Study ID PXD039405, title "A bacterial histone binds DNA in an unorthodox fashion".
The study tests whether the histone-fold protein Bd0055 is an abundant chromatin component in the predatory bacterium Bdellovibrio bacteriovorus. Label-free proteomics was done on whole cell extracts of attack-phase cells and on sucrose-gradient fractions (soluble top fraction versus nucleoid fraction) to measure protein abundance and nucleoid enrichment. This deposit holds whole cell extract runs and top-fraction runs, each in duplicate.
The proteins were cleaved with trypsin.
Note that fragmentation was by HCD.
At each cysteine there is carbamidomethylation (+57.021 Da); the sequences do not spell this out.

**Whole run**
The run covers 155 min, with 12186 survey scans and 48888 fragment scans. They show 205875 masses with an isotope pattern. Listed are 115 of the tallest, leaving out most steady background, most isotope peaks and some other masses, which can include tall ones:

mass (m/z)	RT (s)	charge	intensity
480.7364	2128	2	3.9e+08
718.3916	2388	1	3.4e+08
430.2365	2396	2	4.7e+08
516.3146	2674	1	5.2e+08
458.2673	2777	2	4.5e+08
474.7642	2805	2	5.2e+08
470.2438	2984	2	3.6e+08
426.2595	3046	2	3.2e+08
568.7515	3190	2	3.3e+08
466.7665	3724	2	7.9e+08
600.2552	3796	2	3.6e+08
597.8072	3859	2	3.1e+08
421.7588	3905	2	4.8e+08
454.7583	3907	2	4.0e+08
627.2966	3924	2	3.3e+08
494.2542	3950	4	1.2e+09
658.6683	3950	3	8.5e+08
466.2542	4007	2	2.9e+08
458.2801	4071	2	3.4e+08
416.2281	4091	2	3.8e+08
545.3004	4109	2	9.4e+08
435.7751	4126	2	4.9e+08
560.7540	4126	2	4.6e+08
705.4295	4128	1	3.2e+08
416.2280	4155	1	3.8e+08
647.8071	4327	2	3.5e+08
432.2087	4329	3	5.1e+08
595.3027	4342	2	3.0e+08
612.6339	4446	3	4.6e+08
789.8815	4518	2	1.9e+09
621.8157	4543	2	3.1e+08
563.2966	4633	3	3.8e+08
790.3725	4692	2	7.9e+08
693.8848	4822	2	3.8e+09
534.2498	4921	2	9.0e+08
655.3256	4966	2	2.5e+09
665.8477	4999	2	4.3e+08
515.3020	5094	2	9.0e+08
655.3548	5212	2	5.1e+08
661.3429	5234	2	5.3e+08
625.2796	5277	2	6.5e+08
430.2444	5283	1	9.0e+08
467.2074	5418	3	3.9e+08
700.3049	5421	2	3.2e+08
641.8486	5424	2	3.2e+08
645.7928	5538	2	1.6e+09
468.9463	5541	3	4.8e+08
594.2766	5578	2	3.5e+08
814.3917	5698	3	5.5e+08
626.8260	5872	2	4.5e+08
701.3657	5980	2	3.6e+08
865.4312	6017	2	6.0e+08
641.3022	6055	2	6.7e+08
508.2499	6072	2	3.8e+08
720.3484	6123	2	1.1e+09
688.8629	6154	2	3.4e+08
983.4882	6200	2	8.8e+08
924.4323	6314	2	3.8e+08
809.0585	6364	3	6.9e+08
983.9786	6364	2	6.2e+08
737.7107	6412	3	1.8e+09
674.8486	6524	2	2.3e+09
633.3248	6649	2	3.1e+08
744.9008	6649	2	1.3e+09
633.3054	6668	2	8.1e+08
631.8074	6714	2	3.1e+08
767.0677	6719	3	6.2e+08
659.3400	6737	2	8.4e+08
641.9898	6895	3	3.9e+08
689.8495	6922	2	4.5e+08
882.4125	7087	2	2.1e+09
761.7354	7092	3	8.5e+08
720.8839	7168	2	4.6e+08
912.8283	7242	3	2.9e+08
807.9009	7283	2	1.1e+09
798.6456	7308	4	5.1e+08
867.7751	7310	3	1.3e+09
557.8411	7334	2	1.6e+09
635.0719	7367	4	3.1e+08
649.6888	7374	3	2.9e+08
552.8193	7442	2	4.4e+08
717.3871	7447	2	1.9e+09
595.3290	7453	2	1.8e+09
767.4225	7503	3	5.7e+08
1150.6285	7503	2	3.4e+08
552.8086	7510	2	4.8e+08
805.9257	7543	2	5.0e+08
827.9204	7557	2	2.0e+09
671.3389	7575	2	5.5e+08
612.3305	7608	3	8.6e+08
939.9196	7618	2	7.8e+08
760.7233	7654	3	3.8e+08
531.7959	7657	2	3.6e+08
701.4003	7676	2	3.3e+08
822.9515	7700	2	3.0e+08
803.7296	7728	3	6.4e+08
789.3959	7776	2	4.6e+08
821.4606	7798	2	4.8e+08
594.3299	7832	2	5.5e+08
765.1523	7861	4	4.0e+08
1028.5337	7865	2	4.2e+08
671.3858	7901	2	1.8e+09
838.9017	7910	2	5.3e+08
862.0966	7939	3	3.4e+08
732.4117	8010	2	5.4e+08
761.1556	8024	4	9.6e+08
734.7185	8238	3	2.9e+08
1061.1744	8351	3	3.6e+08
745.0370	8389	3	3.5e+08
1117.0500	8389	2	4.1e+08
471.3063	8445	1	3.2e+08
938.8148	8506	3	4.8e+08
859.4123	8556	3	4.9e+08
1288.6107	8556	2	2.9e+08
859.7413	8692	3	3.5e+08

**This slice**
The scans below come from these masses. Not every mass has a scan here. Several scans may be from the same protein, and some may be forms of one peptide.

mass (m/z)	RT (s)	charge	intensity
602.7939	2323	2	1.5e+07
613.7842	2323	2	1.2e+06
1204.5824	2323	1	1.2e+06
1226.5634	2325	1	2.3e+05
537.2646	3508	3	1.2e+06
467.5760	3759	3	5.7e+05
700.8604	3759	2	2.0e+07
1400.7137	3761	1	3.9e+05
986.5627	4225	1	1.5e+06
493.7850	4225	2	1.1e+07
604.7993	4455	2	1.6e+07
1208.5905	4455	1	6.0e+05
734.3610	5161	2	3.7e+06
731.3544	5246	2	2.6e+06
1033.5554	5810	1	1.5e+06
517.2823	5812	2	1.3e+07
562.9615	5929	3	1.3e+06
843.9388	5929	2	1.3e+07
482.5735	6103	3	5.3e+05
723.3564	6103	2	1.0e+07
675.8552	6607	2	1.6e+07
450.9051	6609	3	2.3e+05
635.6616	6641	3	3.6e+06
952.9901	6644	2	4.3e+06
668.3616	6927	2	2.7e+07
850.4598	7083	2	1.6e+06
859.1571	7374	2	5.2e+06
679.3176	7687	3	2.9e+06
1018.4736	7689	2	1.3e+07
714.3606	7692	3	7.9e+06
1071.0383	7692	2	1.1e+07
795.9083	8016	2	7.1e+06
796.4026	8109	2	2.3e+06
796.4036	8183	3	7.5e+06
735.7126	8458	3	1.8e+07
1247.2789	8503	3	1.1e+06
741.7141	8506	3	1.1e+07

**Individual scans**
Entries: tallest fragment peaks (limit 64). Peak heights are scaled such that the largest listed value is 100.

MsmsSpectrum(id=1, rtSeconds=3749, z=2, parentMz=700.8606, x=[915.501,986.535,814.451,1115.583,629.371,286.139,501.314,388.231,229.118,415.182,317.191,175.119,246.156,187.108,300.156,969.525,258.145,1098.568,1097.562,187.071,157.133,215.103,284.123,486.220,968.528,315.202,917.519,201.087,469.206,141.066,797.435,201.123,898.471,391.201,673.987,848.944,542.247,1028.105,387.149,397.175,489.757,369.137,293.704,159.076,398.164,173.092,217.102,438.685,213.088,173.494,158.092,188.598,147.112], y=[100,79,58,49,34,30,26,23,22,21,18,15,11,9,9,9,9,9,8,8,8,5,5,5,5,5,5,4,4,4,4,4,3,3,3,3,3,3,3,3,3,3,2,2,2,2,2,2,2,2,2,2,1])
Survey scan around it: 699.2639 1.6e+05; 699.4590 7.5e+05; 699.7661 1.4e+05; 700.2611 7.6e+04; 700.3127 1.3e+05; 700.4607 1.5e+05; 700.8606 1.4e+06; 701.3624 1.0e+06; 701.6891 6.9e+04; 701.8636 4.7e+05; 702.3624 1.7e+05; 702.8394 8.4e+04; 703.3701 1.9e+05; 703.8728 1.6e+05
Peak annotations: 175.119 y1 +R; 246.156 y2 +A; 317.191 y3 +A; 388.231 y4 +A; 501.314 y5 +L; 629.371 y6 +Q; 814.451 y8 +NA; 915.501 y9 +T; 986.535 y10 +A; 1115.583 y11 +E; 187.071 b2 +AD; 286.139 b3 +V; 415.182 b4 +E; 486.220 b5 +A; 158.092 y1-NH3; 898.471 y9-NH3; 968.528 y10-H2O; 1097.562 y11-H2O; 397.175 b4-H2O; 159.076 a2; 258.145 a3; 173.092 internal AT; 187.108 internal DV-CO; 201.087 internal EA; 201.123 internal VE-CO; 215.103 internal DV; 229.118 internal VE; 300.156 internal VEA; 1098.568 y11-H2O 13C
Proposed peptide: ADVEATNAQLAAAR
Confidence in the match: 0.99
Protein: Putative outer membrane protein (Bd3059, Q6MIT9)

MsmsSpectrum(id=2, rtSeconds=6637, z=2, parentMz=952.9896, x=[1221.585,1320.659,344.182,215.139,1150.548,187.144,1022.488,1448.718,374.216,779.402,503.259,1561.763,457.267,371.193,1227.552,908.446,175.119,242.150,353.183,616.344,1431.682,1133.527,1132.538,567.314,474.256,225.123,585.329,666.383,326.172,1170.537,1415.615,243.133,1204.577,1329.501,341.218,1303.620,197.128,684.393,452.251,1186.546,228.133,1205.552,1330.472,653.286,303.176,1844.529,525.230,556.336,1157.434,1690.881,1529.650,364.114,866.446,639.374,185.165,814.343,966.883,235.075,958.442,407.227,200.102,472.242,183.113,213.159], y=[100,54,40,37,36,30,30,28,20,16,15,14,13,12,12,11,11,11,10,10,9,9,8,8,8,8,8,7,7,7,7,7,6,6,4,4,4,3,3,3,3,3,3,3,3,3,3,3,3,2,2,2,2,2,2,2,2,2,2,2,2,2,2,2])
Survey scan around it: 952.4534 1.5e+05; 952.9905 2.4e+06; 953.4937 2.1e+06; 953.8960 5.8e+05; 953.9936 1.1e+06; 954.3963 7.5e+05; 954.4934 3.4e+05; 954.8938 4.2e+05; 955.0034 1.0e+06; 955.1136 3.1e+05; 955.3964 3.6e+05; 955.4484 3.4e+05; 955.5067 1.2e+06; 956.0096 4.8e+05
Peak annotations: 175.119 y1 +R; 303.176 y2 +Q; 374.216 y3 +A; 503.259 y4 +E; 616.344 y5 +L; 779.402 y6 +Y; 908.446 y7 +E; 1022.488 y8 +N; 1150.548 y9 +Q; 1221.585 y10 +A; 1320.659 y11 +V; 1448.718 y12 +Q; 215.139 b2 +TL; 344.182 b3 +E; 457.267 b4 +L; 585.329 b5 +Q; 684.393 b6 +V; 1132.538 y9-H2O; 1133.527 y9-NH3; 1204.577 y10-NH3; 1303.620 y11-NH3; 1431.682 y12-NH3; 197.128 b2-H2O; 326.172 b3-H2O; 567.314 b5-H2O; 666.383 b6-H2O; 187.144 a2; 200.102 internal AQ; 225.123 internal LE-H2O; 228.133 internal QV; 242.150 internal LQ; 243.133 internal LE; 341.218 internal LQV; 353.183 internal ELQ-H2O; 371.193 internal ELQ
Proposed peptide: TLELQVAQNEYLEAQR
Confidence in the match: 0.99
Protein: Putative outer membrane protein (Bd3059, Q6MIT9)

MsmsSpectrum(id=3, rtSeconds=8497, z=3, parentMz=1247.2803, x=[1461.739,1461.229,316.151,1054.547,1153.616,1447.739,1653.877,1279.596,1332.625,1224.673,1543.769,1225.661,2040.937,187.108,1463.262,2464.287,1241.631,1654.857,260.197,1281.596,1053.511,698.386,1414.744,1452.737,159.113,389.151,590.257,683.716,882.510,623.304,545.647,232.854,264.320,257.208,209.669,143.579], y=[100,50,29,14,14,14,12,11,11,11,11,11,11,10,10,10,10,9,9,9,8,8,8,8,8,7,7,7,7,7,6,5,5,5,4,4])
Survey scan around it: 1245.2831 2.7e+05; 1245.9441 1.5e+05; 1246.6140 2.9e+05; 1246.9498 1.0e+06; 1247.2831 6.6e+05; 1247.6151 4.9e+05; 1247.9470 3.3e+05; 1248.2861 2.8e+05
Peak annotations: -
Proposed peptide: no peptide assigned

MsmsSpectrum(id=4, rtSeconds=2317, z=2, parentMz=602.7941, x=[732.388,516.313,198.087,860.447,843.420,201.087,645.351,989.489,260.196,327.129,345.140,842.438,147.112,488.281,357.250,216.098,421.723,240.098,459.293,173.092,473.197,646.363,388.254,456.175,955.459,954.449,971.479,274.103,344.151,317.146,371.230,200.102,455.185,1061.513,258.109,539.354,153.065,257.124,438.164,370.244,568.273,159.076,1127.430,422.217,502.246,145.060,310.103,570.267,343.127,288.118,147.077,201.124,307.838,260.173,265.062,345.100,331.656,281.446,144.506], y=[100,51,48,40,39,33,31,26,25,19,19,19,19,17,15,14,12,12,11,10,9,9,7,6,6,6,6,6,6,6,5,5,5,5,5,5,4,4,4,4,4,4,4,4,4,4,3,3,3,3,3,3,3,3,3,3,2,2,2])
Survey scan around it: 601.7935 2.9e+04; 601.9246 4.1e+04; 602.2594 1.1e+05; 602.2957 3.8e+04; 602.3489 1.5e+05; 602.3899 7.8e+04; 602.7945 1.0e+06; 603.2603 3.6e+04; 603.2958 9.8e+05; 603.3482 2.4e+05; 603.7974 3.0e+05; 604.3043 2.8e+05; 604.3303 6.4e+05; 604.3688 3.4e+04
Peak annotations: 147.112 y1 +K; 260.196 y2 +L; 388.254 y3 +Q; 459.293 y4 +A; 516.313 y5 +G; 645.351 y6 +E; 732.388 y7 +S; 860.447 y8 +Q; 989.489 y9 +E; 145.060 b2 +GS; 216.098 b3 +A; 345.140 b4 +E; 473.197 b5 +Q; 370.244 y3-H2O; 371.230 y3-NH3; 842.438 y8-H2O; 843.420 y8-NH3; 421.723 y8-H2O^2; 422.217 y8-NH3^2; 971.479 y9-H2O; 198.087 b3-H2O; 327.129 b4-H2O; 455.185 b5-H2O; 456.175 b5-NH3; 317.146 a4; 159.076 internal SA; 173.092 internal AE-CO; 200.102 internal AQ; 201.087 internal AE; 240.098 internal EQ-H2O; 257.124 internal GAQ; 258.109 internal EQ; 274.103 internal SEG; 288.118 internal SAE
Proposed peptide: GSAEQSEGAQLK
Confidence in the match: 0.99
Protein: Putative outer membrane protein (Bd3059, Q6MIT9)

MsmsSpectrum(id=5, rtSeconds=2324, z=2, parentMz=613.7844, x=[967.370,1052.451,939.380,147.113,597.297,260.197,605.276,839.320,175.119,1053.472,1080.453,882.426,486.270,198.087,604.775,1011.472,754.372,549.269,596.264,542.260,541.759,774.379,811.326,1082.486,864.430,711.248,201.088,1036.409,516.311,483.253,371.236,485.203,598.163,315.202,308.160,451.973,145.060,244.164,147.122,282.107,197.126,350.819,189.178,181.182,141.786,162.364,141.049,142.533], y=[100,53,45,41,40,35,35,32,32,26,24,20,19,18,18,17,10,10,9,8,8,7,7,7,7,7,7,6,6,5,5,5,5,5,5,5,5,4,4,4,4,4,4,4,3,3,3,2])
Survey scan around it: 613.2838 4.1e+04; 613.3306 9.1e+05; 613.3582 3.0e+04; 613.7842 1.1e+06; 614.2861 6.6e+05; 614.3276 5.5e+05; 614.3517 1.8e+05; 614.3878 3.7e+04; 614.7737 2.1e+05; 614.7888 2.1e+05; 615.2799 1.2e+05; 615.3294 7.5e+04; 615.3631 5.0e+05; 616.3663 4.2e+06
Relative to scan 4, this peptide measures about 21.98 Da heavier. Recurring here: scan 4's b2, y1, y2 and y5. Moved by the same mass: scan 4's y7 to 754.372, y8 to 882.426, y9 to 1011.472.
Peak annotations: 147.113 y1 +K; 260.197 y2 +L; 516.311 y5 +GAQ; 754.372 y7 +SE[Cation:Na]; 882.426 y8 +Q; 1011.472 y9 +E; 541.759 y10^2 +A; 145.060 b2 +GS; 711.248 b7; 839.320 b9 +GA; 967.370 b10 +Q; 1080.453 b11 +L; 864.430 y8-H2O; 198.087 b3-H2O; 939.380 a10; 604.775 precursor-H2O^2; 605.276 precursor-NH3^2; 201.088 internal AE; 542.260 y10^2 13C
Proposed peptide: GSAEQSEGAQLK with a sodium ion in place of a proton (+21.982 Da); the site is not settled
Confidence in the match: 0.90
Protein: Putative outer membrane protein (Bd3059, Q6MIT9)

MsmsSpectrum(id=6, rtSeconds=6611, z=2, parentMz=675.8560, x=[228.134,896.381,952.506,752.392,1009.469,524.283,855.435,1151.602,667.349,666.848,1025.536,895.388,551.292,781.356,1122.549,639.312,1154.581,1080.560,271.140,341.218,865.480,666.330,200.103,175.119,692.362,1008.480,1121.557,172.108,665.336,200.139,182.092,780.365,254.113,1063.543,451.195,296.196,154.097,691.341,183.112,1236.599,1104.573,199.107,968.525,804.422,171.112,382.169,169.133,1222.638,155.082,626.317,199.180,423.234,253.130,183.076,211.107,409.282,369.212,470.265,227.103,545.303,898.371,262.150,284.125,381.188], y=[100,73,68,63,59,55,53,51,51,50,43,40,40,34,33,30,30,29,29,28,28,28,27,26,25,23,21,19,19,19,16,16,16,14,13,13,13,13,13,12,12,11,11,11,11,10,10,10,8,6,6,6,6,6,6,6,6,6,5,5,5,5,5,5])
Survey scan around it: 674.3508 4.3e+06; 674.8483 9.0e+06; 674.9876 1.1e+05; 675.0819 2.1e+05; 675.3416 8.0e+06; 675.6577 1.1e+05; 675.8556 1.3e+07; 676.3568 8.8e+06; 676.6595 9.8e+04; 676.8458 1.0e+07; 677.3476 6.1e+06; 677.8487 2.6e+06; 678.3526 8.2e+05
Peak annotations: 175.119 y1 +R; 262.150 y2 +S; 524.283 y4 +YV; 639.312 y5 +D; 752.392 y6 +L; 865.480 y7 +I; 952.506 y8 +S; 1080.560 y9 +Q; 1151.602 y10 +A; 1222.638 y11 +A; 200.103 b2 +QA; 271.140 b3 +A; 1063.543 y9-NH3; 182.092 b2-H2O; 183.076 b2-NH3; 253.130 b3-H2O; 254.113 b3-NH3; 381.188 b4-H2O; 382.169 b4-NH3; 172.108 a2; 666.848 precursor-H2O^2; 667.349 precursor-NH3^2
Proposed peptide: QAAQSILDYVSR
Confidence in the match: 0.99
Protein: Putative outer membrane protein (Bd3059, Q6MIT9)
Probable second peptide in the scan: INLLDDNQFTR (2+, m/z 674.85): 228.134 b2; 341.218 b3; 423.234 y3; 551.292 y4; 665.336 y5; 780.365 y6; 895.388 y7; 1008.480 y8; 1121.557 y9

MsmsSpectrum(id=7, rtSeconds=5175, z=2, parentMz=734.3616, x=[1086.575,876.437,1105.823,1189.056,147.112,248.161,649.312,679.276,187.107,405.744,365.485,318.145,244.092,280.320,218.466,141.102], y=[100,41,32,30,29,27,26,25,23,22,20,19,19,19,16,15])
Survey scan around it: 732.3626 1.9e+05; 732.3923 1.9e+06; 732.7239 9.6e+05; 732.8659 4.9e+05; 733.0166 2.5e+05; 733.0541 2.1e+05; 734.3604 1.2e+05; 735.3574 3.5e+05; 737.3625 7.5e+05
Peak annotations: 147.112 y1 +K; 248.161 y2 +T; 649.312 y7; 1086.575 y11; 876.437 b8; 318.145 b3-CH4SO
Proposed peptide: FSM[Oxidation]PLNIGAASDTK
Confidence in the match: 0.90
Protein: Putative outer membrane protein (Bd3059, Q6MIT9)

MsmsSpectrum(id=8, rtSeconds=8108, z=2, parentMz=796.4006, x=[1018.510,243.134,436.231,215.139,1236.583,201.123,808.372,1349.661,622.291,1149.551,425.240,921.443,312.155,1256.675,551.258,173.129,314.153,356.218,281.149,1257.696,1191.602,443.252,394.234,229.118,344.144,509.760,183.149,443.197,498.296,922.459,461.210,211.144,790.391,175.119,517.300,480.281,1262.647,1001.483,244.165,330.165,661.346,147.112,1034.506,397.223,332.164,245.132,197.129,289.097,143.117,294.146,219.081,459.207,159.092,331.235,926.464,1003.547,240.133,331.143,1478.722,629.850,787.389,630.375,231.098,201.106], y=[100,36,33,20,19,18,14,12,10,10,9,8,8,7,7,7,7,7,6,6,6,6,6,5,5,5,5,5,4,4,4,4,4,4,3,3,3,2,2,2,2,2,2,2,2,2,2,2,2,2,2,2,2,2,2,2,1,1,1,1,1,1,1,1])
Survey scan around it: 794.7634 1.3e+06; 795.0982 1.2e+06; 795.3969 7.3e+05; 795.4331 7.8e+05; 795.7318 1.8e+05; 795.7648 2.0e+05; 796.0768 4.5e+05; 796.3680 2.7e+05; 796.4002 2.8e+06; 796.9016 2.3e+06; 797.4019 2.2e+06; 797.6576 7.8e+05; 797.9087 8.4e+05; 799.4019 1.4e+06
Peak annotations: 175.119 y1 +R; 436.231 y4 +GFG; 551.258 y5 +N[Deamidated]; 622.291 y6 +A; 808.372 y7 +W; 1018.510 y9 +PL; 509.760 y9^2; 1149.551 y10 +M; 1236.583 y11 +S; 1349.661 y12 +L; 1478.722 y13 +E; 243.134 b2 +LE; 356.218 b3 +L; 443.252 b4 +S; 1001.483 y9-NH3; 425.240 b4-H2O; 215.139 a2; 787.389 precursor-H2O^2; 173.129 internal LS-CO; 183.149 internal PL-CO; 201.123 internal LS; 211.144 internal PL; 219.081 internal SM; 312.155 internal ELS-H2O; 314.153 internal LSM-H2O; 330.165 internal ELS; 332.164 internal LSM; 397.223 internal PLW; 461.210 internal ELSM; 159.092 imm(W)
Proposed peptide: LELSMPLWAN[Deamidated]GFGR
Confidence in the match: 0.99
Protein: Putative outer membrane protein (Bd3059, Q6MIT9)

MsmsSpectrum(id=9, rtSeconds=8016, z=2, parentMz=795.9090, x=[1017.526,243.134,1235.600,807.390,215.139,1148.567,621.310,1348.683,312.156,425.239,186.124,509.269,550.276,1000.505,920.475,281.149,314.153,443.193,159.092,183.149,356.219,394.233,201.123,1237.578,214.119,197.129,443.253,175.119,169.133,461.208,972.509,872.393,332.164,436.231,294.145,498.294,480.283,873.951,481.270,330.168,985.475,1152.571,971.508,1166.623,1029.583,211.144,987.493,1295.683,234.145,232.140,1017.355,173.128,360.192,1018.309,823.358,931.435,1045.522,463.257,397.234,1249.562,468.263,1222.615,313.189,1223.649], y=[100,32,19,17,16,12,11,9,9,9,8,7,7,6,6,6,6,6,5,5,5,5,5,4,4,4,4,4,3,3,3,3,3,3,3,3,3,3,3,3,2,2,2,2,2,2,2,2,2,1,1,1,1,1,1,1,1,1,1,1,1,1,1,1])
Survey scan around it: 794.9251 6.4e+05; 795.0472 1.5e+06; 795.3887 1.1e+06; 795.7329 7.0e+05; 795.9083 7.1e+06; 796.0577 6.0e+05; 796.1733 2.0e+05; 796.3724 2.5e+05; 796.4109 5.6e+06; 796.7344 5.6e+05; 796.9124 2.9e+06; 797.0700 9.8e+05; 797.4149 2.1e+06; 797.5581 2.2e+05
Compared with scan 8, this peptide measures about 0.98 Da lighter. The peaks in common include that scan's b2, b3, b4, y1 and y4. Shifted by that mass, divided by the ion's charge: scan 8's y5 to 550.276, y6 to 621.310, y7 to 807.390, y9 to 1017.526, y9^2 to 509.269.
Peak annotations: 175.119 y1 +R; 232.140 y2 +G; 436.231 y4 +GF; 550.276 y5 +N; 621.310 y6 +A; 807.390 y7 +W; 920.475 y8 +L; 1017.526 y9 +P; 509.269 y9^2; 1148.567 y10 +M; 1235.600 y11 +S; 1348.683 y12 +L; 243.134 b2 +LE; 356.219 b3 +L; 443.253 b4 +S; 1000.505 y9-NH3; 425.239 b4-H2O; 215.139 a2; 173.128 internal LS-CO; 183.149 internal PL-CO; 201.123 internal LS; 211.144 internal PL; 312.156 internal ELS-H2O; 314.153 internal LSM-H2O; 330.168 internal ELS; 332.164 internal LSM; 461.208 internal ELSM; 468.263 internal PLWA; 159.092 imm(W)
Proposed peptide: LELSMPLWANGFGR
Confidence in the match: 0.99
Protein: Putative outer membrane protein (Bd3059, Q6MIT9)

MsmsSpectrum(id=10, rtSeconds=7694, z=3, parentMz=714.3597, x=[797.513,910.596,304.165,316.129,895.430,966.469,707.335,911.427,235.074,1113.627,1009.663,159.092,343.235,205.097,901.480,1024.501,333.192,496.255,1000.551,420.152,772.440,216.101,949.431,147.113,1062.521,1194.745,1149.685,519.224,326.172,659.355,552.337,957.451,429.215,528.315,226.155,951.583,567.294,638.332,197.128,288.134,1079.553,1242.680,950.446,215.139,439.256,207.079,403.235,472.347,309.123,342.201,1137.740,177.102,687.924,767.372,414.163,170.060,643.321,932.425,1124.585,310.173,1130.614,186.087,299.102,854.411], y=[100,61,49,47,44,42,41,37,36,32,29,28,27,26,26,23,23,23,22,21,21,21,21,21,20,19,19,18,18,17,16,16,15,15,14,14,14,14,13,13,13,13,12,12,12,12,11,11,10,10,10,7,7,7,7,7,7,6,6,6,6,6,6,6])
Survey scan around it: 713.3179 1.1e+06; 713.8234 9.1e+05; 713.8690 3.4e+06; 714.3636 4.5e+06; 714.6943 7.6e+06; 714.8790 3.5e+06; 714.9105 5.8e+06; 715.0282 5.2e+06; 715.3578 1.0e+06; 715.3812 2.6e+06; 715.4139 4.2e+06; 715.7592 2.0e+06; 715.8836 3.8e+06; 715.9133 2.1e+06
Peak annotations: 147.113 y1 +K; 333.192 y2 +W; 496.255 y3 +Y; 567.294 y4 +A; 638.332 y5 +A; 767.372 y6 +E; 895.430 y8 +GA; 966.469 y9 +A; 1079.553 y10 +L; 949.431 b9; 1062.521 b10 +I; 159.092 imm(W)
Proposed peptide: FSSQGQSLNILAGAEAAYWK
Confidence in the match: 0.99
Protein: Putative outer membrane protein (Bd3059, Q6MIT9)
Probable second peptide in the scan: GFVVLGFPSNDFK (2+, m/z 713.87): 205.097 b2; 304.165 b3; 403.235 b4; 707.335 y6; 911.427 y8

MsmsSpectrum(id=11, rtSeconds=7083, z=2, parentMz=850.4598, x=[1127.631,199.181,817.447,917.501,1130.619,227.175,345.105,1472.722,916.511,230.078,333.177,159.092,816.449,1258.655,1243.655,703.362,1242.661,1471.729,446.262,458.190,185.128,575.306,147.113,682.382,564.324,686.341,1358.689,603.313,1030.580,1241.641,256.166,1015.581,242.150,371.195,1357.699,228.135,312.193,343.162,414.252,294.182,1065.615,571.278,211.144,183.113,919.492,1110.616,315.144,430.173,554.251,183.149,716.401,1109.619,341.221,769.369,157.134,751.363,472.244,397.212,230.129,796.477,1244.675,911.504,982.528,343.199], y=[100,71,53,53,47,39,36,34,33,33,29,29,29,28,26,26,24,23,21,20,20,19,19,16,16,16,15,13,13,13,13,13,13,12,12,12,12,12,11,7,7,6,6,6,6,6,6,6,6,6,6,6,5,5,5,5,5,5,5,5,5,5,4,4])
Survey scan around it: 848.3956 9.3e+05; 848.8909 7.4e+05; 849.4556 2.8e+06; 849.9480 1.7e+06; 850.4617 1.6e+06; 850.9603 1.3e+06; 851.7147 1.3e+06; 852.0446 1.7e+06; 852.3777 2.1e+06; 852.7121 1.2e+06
Peak annotations: 147.113 y1 +K; 603.313 y5; 716.401 y6 +I; 817.447 y7 +T; 916.511 y8 +V; 1015.581 y9 +V; 1130.619 y10 +D; 1258.655 y11 +Q; 185.128 b2 +LA; 256.166 b3 +A; 1241.641 y11-NH3; 157.134 a2; 343.162 internal QDV; 343.199 internal TIQ; 371.195 internal IQE; 430.173 internal WQD; 472.244 internal TIQE; 159.092 imm(W)
Proposed peptide: LAAWQDVVTIQEQAK
Confidence in the match: 0.90
Protein: Putative outer membrane protein (Bd3059, Q6MIT9)

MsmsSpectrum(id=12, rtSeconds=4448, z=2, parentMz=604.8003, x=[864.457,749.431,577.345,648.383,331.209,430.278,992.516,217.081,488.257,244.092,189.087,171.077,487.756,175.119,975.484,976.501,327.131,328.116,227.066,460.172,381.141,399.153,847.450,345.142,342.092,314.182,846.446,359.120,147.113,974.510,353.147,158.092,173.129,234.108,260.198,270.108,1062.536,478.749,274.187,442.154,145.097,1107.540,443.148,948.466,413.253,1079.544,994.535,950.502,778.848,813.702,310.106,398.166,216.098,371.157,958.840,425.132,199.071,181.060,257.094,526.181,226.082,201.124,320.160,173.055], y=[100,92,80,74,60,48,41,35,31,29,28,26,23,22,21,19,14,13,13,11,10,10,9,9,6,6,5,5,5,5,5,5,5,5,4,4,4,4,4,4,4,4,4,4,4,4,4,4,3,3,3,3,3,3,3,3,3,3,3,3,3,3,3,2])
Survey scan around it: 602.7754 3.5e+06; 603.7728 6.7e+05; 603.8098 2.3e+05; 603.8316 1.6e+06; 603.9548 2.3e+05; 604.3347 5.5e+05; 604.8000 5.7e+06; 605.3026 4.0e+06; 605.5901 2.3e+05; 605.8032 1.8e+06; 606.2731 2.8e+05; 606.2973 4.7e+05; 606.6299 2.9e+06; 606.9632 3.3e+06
Peak annotations: 175.119 y1 +R; 274.187 y2 +V; 331.209 y3 +G; 430.278 y4 +V; 577.345 y5 +F; 648.383 y6 +A; 749.431 y7 +T; 864.457 y8 +D; 992.516 y9 +Q; 1107.540 y10 +D; 217.081 b2 +TD; 345.142 b3 +Q; 460.172 b4 +D; 158.092 y1-NH3; 314.182 y3-NH3; 413.253 y4-NH3; 846.446 y8-H2O; 974.510 y9-H2O; 975.484 y9-NH3; 487.756 y9-H2O^2; 199.071 b2-H2O; 327.131 b3-H2O; 328.116 b3-NH3; 442.154 b4-H2O; 189.087 a2; 216.098 internal DQ-CO; 244.092 internal DQ; 320.160 internal TAF; 359.120 internal DQD
Proposed peptide: TDQDTAFVGVR
Confidence in the match: 0.99
Protein: Putative outer membrane protein (Bd3059, Q6MIT9)

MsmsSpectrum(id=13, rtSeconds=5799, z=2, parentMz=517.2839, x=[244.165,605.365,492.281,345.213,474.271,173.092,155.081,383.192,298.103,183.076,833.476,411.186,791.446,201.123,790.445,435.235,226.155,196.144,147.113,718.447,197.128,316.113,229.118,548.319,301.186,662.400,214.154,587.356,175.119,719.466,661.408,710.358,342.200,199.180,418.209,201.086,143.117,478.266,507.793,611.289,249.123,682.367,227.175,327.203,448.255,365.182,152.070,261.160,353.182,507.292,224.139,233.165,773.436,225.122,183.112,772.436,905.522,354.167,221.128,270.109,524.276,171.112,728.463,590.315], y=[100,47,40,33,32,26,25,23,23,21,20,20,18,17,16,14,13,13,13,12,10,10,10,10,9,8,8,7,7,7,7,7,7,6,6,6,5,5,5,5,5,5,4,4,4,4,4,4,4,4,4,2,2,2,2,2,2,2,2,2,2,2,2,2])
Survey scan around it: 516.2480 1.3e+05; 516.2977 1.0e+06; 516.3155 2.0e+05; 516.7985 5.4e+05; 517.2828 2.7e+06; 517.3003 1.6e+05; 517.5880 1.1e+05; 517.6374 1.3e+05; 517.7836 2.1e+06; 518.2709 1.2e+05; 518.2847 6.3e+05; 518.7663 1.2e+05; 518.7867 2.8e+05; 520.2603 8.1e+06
Peak annotations: 147.113 y1 +K; 244.165 y2 +P; 345.213 y3 +T; 492.281 y4 +F; 605.365 y5 +I; 718.447 y6 +L; 833.476 y7 +D; 201.086 b2 +EA; 316.113 b3 +D; 226.155 y2-H2O; 327.203 y3-H2O; 474.271 y4-H2O; 587.356 y5-H2O; 183.076 b2-H2O; 298.103 b3-H2O; 411.186 b4-H2O; 524.276 b5-H2O; 173.092 a2; 199.180 internal LI-CO; 201.123 internal DL-CO; 221.128 internal FT-CO; 227.175 internal LI; 229.118 internal DL; 233.165 internal IF-CO; 249.123 internal FT; 261.160 internal IF; 342.200 internal DLI
Proposed peptide: EADLIFTPK
Confidence in the match: 0.99
Protein: Putative outer membrane protein (Bd3059, Q6MIT9)

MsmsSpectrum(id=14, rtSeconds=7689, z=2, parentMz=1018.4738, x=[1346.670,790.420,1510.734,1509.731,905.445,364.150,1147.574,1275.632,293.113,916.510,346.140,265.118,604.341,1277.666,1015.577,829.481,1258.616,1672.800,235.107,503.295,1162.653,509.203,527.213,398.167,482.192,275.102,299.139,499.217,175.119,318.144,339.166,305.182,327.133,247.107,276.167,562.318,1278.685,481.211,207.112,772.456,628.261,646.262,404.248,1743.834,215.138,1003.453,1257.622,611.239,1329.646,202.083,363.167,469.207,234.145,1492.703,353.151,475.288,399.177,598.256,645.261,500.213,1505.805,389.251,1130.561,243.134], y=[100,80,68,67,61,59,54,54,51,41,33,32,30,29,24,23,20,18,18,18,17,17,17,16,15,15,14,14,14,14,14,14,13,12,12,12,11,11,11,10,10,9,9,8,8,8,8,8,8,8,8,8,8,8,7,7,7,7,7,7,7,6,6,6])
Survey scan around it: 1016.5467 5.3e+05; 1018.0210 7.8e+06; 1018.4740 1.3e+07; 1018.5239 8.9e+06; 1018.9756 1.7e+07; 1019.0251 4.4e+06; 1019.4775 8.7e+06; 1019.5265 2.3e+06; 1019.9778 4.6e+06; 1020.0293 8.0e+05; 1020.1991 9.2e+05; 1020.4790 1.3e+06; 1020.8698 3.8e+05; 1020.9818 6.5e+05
Peak annotations: 175.119 y1 +R; 276.167 y2 +T; 389.251 y3 +L; 503.295 y4 +N; 604.341 y5 +T; 790.420 y6 +W; 905.445 y7 +D; 1147.574 y9 +EI; 1275.632 y10 +Q; 1346.670 y11 +A; 1509.731 y12 +Y; 1672.800 y13 +Y; 1743.834 y14 +A; 293.113 b2 +EY; 364.150 b3 +A; 527.213 b4 +Y; 1257.622 y10-H2O; 1258.616 y10-NH3; 1329.646 y11-NH3; 1492.703 y12-NH3; 275.102 b2-H2O; 346.140 b3-H2O; 509.203 b4-H2O; 265.118 a2; 499.217 a4; 207.112 internal YA-CO; 215.138 internal LT; 235.107 internal YA; 243.134 internal EI; 299.139 internal YY-CO; 327.133 internal YY; 363.167 internal YAQ; 469.207 internal AYYA; 1510.734 y12 13C
Proposed peptide: EYAYYAQEIDWTNLTR
Confidence in the match: 0.99
Protein: Putative outer membrane protein (Bd3059, Q6MIT9)

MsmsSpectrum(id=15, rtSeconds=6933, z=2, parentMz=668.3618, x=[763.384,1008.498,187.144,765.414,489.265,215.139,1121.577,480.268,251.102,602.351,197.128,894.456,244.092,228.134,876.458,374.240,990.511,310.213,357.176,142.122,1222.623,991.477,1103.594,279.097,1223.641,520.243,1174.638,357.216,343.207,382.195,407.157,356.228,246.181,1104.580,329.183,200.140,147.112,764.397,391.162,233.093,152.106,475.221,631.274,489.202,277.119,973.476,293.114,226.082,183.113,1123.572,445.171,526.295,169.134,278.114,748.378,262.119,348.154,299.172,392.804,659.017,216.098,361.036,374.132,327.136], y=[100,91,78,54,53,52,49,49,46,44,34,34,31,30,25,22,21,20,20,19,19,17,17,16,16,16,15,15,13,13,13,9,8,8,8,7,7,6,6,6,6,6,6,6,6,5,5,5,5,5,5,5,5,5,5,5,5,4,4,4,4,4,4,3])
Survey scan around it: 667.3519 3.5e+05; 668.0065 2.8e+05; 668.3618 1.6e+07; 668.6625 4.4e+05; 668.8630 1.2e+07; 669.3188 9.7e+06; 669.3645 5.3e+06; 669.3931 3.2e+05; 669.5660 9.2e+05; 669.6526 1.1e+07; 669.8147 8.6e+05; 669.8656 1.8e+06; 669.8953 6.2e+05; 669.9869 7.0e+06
Peak annotations: 147.112 y1 +K; 246.181 y2 +V; 374.240 y3 +Q; 489.265 y4 +D; 602.351 y5 +L; 765.414 y6 +Y; 894.456 y7 +E; 1008.498 y8 +N; 1121.577 y9 +L; 1222.623 y10 +T; 215.139 b2 +LT; 356.228 y3-H2O; 357.216 y3-NH3; 991.477 y8-NH3; 197.128 b2-H2O; 310.213 b3-H2O; 187.144 a2; 200.140 internal LN-CO; 216.098 internal NE-CO; 226.082 internal NE-H2O; 228.134 internal LN; 244.092 internal NE; 293.114 internal EY; 329.183 internal TLN; 357.176 internal LNE; 407.157 internal NEY; 520.243 internal LNEY
Proposed peptide: LTLNEYLDQVK
Confidence in the match: 0.99
Protein: Putative outer membrane protein (Bd3059, Q6MIT9)

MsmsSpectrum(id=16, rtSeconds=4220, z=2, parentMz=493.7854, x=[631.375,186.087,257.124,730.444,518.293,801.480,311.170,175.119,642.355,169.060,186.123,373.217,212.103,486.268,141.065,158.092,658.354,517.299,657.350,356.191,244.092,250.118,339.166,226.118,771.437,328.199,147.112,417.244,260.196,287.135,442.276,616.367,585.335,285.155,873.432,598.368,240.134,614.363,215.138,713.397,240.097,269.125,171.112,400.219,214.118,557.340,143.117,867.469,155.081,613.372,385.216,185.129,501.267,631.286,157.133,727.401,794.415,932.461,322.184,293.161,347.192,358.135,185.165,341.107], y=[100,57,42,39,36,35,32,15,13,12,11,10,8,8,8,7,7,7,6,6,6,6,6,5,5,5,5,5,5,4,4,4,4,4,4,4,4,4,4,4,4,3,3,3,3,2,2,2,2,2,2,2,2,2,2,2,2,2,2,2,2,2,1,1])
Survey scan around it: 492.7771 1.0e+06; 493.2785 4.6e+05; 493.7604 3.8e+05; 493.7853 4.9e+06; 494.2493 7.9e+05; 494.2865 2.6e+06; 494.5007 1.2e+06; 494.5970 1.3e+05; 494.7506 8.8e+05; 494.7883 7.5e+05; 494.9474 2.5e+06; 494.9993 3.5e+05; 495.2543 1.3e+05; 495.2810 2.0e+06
Peak annotations: 175.119 y1 +R; 417.244 y3 +LE; 518.293 y4 +T; 631.375 y5 +I; 730.444 y6 +V; 801.480 y7 +A; 186.087 b2 +AN; 257.124 b3 +A; 356.191 b4 +V; 287.135 y2-NH3; 400.219 y3-NH3; 501.267 y4-NH3; 169.060 b2-NH3; 240.097 b3-NH3; 339.166 b4-NH3; 158.092 a2; 328.199 a4; 143.117 internal AV-CO; 171.112 internal AV; 215.138 internal IT; 285.155 internal NAV
Proposed peptide: ANAVITLER
Confidence in the match: 0.99
Protein: Putative outer membrane protein (Bd3059, Q6MIT9)

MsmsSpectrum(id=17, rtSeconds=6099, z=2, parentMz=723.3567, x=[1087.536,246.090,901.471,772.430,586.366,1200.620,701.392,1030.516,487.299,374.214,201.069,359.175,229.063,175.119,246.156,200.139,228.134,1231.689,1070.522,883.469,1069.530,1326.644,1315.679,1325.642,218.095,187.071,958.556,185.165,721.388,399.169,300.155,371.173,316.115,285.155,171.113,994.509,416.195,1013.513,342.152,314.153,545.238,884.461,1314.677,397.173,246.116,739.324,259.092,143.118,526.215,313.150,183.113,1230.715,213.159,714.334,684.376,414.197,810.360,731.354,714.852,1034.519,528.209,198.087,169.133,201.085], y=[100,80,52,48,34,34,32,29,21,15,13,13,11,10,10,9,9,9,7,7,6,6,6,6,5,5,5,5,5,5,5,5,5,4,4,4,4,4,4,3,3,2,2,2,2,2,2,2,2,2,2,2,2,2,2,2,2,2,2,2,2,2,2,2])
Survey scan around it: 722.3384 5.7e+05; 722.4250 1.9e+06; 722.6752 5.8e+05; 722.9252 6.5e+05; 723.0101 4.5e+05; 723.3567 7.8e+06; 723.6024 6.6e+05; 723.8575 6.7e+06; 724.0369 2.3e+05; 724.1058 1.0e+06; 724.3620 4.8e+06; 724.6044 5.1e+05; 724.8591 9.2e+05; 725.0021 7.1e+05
Peak annotations: 175.119 y1 +R; 246.156 y2 +A; 374.214 y3 +Q; 487.299 y4 +L; 586.366 y5 +V; 701.392 y6 +D; 772.430 y7 +A; 901.471 y8 +E; 1030.516 y9 +E; 1087.536 y10 +G; 1200.620 y11 +L; 246.090 b2 +MN; 359.175 b3 +L; 416.195 b4 +G; 545.238 b5 +E; 883.469 y8-H2O; 1069.530 y10-H2O; 229.063 b2-NH3; 342.152 b3-NH3; 399.169 b4-NH3; 528.209 b5-NH3; 218.095 a2; 143.118 internal LG-CO; 171.113 internal LG; 185.165 internal VL-CO; 187.071 internal GE; 200.139 internal NL-CO; 201.085 internal EA; 213.159 internal VL; 228.134 internal NL; 259.092 internal EE; 285.155 internal NLG; 300.155 internal LGE; 316.115 internal GEE; 414.197 internal NLGE
Proposed peptide: MNLGEEADVLQAR
Confidence in the match: 0.99
Protein: Putative outer membrane protein (Bd3059, Q6MIT9)

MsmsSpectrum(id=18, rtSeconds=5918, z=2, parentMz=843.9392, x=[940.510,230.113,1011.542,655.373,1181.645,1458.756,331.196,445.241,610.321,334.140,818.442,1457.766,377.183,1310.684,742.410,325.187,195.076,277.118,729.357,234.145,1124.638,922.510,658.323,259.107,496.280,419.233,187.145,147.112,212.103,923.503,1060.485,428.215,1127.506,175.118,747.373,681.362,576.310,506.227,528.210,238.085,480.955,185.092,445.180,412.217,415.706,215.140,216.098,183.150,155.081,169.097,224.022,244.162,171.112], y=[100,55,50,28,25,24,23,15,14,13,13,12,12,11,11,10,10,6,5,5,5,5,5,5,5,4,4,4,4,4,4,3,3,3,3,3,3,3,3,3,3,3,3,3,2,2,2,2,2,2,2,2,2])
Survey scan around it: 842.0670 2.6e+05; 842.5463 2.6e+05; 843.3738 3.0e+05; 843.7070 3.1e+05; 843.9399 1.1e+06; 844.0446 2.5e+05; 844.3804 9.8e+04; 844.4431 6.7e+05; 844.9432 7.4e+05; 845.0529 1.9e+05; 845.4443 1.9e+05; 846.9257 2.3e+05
Peak annotations: 147.112 y1 +K; 234.145 y2 +S; 331.196 y3 +P; 445.241 y4 +N; 655.373 y6 +PI; 742.410 y7 +S; 940.510 y9 +PT; 1011.542 y10 +A; 1124.638 y11 +L; 1181.645 y12 +G; 1310.684 y13 +E; 1457.766 y14 +F; 230.113 b2 +TQ; 377.183 b3 +F; 506.227 b4 +E; 747.373 b7 +GLA; 428.215 y4-NH3; 922.510 y9-H2O; 212.103 b2-H2O; 658.323 b6-H2O; 729.357 b7-H2O; 169.097 internal AP; 171.112 internal GL; 185.092 internal SP; 259.107 internal FE-H2O; 277.118 internal FE; 325.187 internal PIN; 334.140 internal FEG; 412.217 internal SPIN; 496.280 internal PTSPI; 610.321 internal PTSPIN
Proposed peptide: TQFEGLAPTSPINPSK
Confidence in the match: 0.99
Protein: Putative outer membrane protein (Bd3059, Q6MIT9)

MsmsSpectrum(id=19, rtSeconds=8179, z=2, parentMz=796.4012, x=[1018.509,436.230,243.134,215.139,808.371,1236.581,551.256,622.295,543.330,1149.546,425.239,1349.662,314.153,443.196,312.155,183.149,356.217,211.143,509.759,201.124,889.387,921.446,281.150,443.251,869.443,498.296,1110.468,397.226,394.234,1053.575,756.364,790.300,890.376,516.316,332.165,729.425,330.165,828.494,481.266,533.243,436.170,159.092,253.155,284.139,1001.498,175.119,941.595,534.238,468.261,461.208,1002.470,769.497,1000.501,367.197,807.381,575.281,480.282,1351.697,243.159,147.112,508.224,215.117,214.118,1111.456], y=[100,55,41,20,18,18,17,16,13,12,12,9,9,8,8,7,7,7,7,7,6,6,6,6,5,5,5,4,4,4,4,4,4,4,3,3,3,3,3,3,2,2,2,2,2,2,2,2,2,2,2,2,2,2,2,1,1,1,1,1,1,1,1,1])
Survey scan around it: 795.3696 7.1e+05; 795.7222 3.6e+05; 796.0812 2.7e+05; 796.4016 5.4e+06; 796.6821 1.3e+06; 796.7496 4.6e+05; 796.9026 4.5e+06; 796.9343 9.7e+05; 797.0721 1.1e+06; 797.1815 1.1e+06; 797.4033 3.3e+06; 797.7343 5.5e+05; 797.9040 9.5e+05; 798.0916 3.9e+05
The same precursor as scan 8. Recurring here: scan 8's y5, y6, y7, y9, y9^2, y10, y11 and y12.
Peak annotations: 175.119 y1 +R; 436.230 y4 +GFG; 551.256 y5 +N[Deamidated]; 622.295 y6 +A; 808.371 y7 +W; 921.446 y8 +L; 1018.509 y9 +P; 509.759 y9^2; 1149.546 y10 +M; 575.281 y10^2; 1236.581 y11 +S; 1349.662 y12 +L; 243.134 b2 +LE; 356.217 b3 +L; 443.251 b4 +S; 215.117 y2-NH3; 534.238 y5-NH3; 1001.498 y9-NH3; 425.239 b4-H2O; 215.139 a2; 183.149 internal PL-CO; 201.124 internal LS; 211.143 internal PL; 312.155 internal ELS-H2O; 314.153 internal LSM-H2O; 330.165 internal ELS; 332.165 internal LSM; 397.226 internal PLW; 461.208 internal ELSM; 468.261 internal PLWA; 159.092 imm(W)
Proposed peptide: LELSMPLWAN[Deamidated]GFGR
Confidence in the match: 0.99
Protein: Putative outer membrane protein (Bd3059, Q6MIT9)

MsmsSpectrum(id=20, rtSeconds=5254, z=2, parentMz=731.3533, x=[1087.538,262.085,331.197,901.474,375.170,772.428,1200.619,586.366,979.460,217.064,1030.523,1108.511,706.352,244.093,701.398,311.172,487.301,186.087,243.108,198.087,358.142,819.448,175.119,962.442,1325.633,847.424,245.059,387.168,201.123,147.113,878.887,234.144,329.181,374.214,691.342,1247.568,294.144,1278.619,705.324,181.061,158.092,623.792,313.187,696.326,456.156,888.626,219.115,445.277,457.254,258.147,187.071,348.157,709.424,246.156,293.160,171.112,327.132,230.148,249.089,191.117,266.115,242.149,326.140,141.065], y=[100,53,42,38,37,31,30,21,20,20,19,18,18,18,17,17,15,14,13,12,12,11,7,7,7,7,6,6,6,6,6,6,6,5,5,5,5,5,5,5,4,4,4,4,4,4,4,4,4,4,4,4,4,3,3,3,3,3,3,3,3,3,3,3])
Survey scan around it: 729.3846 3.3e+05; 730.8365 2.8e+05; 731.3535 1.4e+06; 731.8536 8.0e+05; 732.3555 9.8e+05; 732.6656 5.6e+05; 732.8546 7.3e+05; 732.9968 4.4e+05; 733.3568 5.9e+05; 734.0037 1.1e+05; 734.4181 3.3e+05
Relative to scan 17, the neutral mass is about 15.99 Da heavier. Shared peaks include scan 17's y4, y5, y6, y7, y8, y9, y10 and y11. Moved by the same mass: that scan's b2 to 262.085, b3 to 375.170.
Peak annotations: 175.119 y1 +R; 246.156 y2 +A; 374.214 y3 +Q; 487.301 y4 +L; 586.366 y5 +V; 701.398 y6 +D; 772.428 y7 +A; 901.474 y8 +E; 1030.523 y9 +E; 1087.538 y10 +G; 1200.619 y11 +L; 262.085 b2 +M[Oxidation]N; 375.170 b3 +L; 158.092 y1-NH3; 198.087 b2-CH4SO; 245.059 b2-NH3; 311.172 b3-CH4SO; 358.142 b3-NH3; 171.112 internal LG; 187.071 internal GE; 242.149 internal LQ; 313.187 internal LQA
Proposed peptide: M[Oxidation]NLGEEADVLQAR
Confidence in the match: 0.99
Protein: Putative outer membrane protein (Bd3059, Q6MIT9)

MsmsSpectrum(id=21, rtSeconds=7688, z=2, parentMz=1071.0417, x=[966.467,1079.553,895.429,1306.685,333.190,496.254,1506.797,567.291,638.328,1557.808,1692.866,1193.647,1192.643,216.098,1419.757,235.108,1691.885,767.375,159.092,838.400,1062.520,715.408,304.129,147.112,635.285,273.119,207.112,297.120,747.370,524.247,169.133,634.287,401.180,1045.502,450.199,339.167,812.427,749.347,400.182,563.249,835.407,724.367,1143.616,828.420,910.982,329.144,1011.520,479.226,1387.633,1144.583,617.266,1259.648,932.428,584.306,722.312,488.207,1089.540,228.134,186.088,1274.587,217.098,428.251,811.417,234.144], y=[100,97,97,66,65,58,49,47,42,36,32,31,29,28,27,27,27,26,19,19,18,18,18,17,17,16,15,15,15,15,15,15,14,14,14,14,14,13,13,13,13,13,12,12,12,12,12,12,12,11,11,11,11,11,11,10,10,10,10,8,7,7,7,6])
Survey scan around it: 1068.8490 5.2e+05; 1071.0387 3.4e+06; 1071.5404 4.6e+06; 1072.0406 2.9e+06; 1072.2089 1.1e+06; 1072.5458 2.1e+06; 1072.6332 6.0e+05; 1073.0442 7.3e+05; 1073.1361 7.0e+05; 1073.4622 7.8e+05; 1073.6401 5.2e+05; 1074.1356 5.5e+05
Same neutral mass as scan 10, in a different charge state and at about the same time. The peaks in common include that scan's y2, y3, y4, y5, y6, y8, y9 and y10.
Peak annotations: 147.112 y1 +K; 333.190 y2 +W; 496.254 y3 +Y; 567.291 y4 +A; 638.328 y5 +A; 767.375 y6 +E; 838.400 y7 +A; 895.429 y8 +G; 966.467 y9 +A; 1079.553 y10 +L; 1192.643 y11 +I; 1306.685 y12 +N; 1419.757 y13 +L; 1506.797 y14 +S; 1691.885 y16 +GQ; 235.108 b2 +FS; 450.199 b4 +SQ; 635.285 b6 +GQ; 722.312 b7 +S; 835.407 b8 +L; 1062.520 b10 +NI; 479.226 y3-NH3; 217.098 b2-H2O; 304.129 b3-H2O; 617.266 b6-H2O; 1045.502 b10-NH3; 207.112 a2; 186.088 internal QG; 216.098 internal SQ; 228.134 internal LN; 273.119 internal SQG; 329.144 internal AGAE; 401.180 internal SQGQ; 428.251 internal SLNI; 159.092 imm(W); 1193.647 y11 13C
Proposed peptide: FSSQGQSLNILAGAEAAYWK
Confidence in the match: 0.99
Protein: Putative outer membrane protein (Bd3059, Q6MIT9)

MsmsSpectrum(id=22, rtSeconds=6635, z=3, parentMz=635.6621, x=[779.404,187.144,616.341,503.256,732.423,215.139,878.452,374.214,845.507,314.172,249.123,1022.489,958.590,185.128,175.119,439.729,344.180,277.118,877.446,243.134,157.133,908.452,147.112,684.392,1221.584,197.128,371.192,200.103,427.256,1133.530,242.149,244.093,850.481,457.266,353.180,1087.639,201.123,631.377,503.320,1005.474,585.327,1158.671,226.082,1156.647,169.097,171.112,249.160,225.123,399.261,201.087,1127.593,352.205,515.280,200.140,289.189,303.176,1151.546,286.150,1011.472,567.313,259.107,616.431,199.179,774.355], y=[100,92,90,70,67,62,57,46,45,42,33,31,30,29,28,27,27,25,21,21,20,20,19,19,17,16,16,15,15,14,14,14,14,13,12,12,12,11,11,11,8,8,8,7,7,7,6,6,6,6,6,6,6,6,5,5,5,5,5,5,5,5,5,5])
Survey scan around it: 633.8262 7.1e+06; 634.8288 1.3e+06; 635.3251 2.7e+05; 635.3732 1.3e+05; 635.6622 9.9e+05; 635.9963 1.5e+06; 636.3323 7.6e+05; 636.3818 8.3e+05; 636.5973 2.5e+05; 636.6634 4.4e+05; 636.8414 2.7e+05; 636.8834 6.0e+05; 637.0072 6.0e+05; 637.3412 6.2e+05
Same neutral mass as scan 2, in a different charge state and at about the same time. Recurring here: scan 2's y2, y3, y4, y5, y6, y7, y8 and y10.
Peak annotations: 175.119 y1 +R; 303.176 y2 +Q; 374.214 y3 +A; 503.256 y4 +E; 616.341 y5 +L; 779.404 y6 +Y; 908.452 y7 +E; 1022.489 y8 +N; 1221.584 y10 +AQ; 215.139 b2 +TL; 344.180 b3 +E; 457.266 b4 +L; 585.327 b5 +Q; 684.392 b6 +V; 286.150 y2-NH3; 1133.530 y9-NH3; 197.128 b2-H2O; 567.313 b5-H2O; 187.144 a2; 171.112 internal VA; 200.103 internal AQ; 201.087 internal EA; 225.123 internal LE-H2O; 226.082 internal NE-H2O; 242.149 internal LQ; 243.134 internal LE; 244.093 internal NE; 314.172 internal LEA; 353.180 internal ELQ-H2O; 371.192 internal ELQ
Proposed peptide: TLELQVAQNEYLEAQR
Confidence in the match: 0.99
Protein: Putative outer membrane protein (Bd3059, Q6MIT9)

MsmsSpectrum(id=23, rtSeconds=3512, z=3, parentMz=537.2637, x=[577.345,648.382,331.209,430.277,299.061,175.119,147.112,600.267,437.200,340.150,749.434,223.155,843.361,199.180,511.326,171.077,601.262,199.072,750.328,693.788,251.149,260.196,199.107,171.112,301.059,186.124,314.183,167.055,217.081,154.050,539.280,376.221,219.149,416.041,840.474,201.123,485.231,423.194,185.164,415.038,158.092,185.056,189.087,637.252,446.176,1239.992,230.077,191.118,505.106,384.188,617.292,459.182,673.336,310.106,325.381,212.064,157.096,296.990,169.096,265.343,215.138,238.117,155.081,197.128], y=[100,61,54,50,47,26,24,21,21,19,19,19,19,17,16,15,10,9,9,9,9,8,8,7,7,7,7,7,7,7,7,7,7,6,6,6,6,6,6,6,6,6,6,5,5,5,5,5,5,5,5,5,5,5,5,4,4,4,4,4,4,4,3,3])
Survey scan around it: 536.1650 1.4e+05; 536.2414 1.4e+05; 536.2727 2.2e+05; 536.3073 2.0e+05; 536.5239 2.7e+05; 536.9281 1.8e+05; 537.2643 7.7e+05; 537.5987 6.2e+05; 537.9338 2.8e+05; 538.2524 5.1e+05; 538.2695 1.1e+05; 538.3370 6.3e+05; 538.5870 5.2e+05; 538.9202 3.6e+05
Compared with scan 12, this peptide measures about 401.18 Da heavier. Shared peaks include scan 12's y1, y3, y4, y5, y6 and y7.
Peak annotations: 175.119 y1 +R; 331.209 y3 +GV; 430.277 y4 +V; 577.345 y5 +F; 648.382 y6 +A; 749.434 y7 +T; 217.081 b2 +ES; 158.092 y1-NH3; 314.183 y3-NH3; 199.072 b2-H2O; 384.188 b4-H2O; 485.231 b5-H2O; 600.267 b6-H2O; 189.087 a2; 157.096 internal VG; 186.124 internal GK
Proposed peptide: ESGKTDQDTAFVGVR
Confidence in the match: 0.99
Protein: Putative outer membrane protein (Bd3059, Q6MIT9)

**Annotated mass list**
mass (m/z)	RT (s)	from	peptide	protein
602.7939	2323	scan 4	GSAEQSEGAQLK	Putative outer membrane protein (Q6MIT9)
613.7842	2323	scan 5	GSAEQSEGAQLK + a sodium ion in place of a proton (+21.982 Da) (site open)	Putative outer membrane protein (Q6MIT9)
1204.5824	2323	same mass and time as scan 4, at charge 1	GSAEQSEGAQLK	Putative outer membrane protein (Q6MIT9)
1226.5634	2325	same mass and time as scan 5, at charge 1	GSAEQSEGAQLK + a sodium ion in place of a proton (+21.982 Da) (site open)	Putative outer membrane protein (Q6MIT9)
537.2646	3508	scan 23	ESGKTDQDTAFVGVR	Putative outer membrane protein (Q6MIT9)
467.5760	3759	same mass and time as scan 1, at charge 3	ADVEATNAQLAAAR	Putative outer membrane protein (Q6MIT9)
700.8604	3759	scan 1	ADVEATNAQLAAAR	Putative outer membrane protein (Q6MIT9)
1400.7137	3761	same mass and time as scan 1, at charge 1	ADVEATNAQLAAAR	Putative outer membrane protein (Q6MIT9)
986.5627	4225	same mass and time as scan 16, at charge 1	ANAVITLER	Putative outer membrane protein (Q6MIT9)
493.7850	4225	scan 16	ANAVITLER	Putative outer membrane protein (Q6MIT9)
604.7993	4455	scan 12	TDQDTAFVGVR	Putative outer membrane protein (Q6MIT9)
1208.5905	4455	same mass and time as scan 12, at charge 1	TDQDTAFVGVR	Putative outer membrane protein (Q6MIT9)
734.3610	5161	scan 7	FSM[Oxidation]PLNIGAASDTK	Putative outer membrane protein (Q6MIT9)
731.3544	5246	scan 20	M[Oxidation]NLGEEADVLQAR	Putative outer membrane protein (Q6MIT9)
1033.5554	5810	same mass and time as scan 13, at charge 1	EADLIFTPK	Putative outer membrane protein (Q6MIT9)
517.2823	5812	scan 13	EADLIFTPK	Putative outer membrane protein (Q6MIT9)
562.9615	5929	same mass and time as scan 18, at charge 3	TQFEGLAPTSPINPSK	Putative outer membrane protein (Q6MIT9)
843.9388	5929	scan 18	TQFEGLAPTSPINPSK	Putative outer membrane protein (Q6MIT9)
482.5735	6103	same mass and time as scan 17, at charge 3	MNLGEEADVLQAR	Putative outer membrane protein (Q6MIT9)
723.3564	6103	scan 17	MNLGEEADVLQAR	Putative outer membrane protein (Q6MIT9)
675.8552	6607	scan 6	QAAQSILDYVSR	Putative outer membrane protein (Q6MIT9)
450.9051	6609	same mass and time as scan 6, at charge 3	QAAQSILDYVSR	Putative outer membrane protein (Q6MIT9)
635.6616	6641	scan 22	TLELQVAQNEYLEAQR	Putative outer membrane protein (Q6MIT9)
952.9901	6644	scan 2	TLELQVAQNEYLEAQR	Putative outer membrane protein (Q6MIT9)
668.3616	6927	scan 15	LTLNEYLDQVK	Putative outer membrane protein (Q6MIT9)
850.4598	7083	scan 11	LAAWQDVVTIQEQAK	Putative outer membrane protein (Q6MIT9)
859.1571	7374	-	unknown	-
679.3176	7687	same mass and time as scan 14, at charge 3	EYAYYAQEIDWTNLTR	Putative outer membrane protein (Q6MIT9)
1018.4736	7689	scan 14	EYAYYAQEIDWTNLTR	Putative outer membrane protein (Q6MIT9)
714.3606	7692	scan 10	FSSQGQSLNILAGAEAAYWK	Putative outer membrane protein (Q6MIT9)
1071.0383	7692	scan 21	FSSQGQSLNILAGAEAAYWK	Putative outer membrane protein (Q6MIT9)
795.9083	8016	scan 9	LELSMPLWANGFGR	Putative outer membrane protein (Q6MIT9)
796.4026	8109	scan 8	LELSMPLWAN[Deamidated]GFGR	Putative outer membrane protein (Q6MIT9)
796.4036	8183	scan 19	LELSMPLWAN[Deamidated]GFGR	Putative outer membrane protein (Q6MIT9)
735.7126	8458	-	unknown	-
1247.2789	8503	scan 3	unknown	-
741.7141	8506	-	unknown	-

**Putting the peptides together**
- Scans 1, 2, 4, 5, 6, 7, 8, 9, 10, 11, 12, 13, 14, 15, 16, 17, 18, 19, 20, 21, 22 and 23: 16 peptides of Putative outer membrane protein (Bd3059, Q6MIT9). These scans cover residues 57-67, 75-86, 89-97, 147-162, 170-183, 201-247, 251-263, 270-285, 324-346, 372-400 and 415-430 of its 509 residues.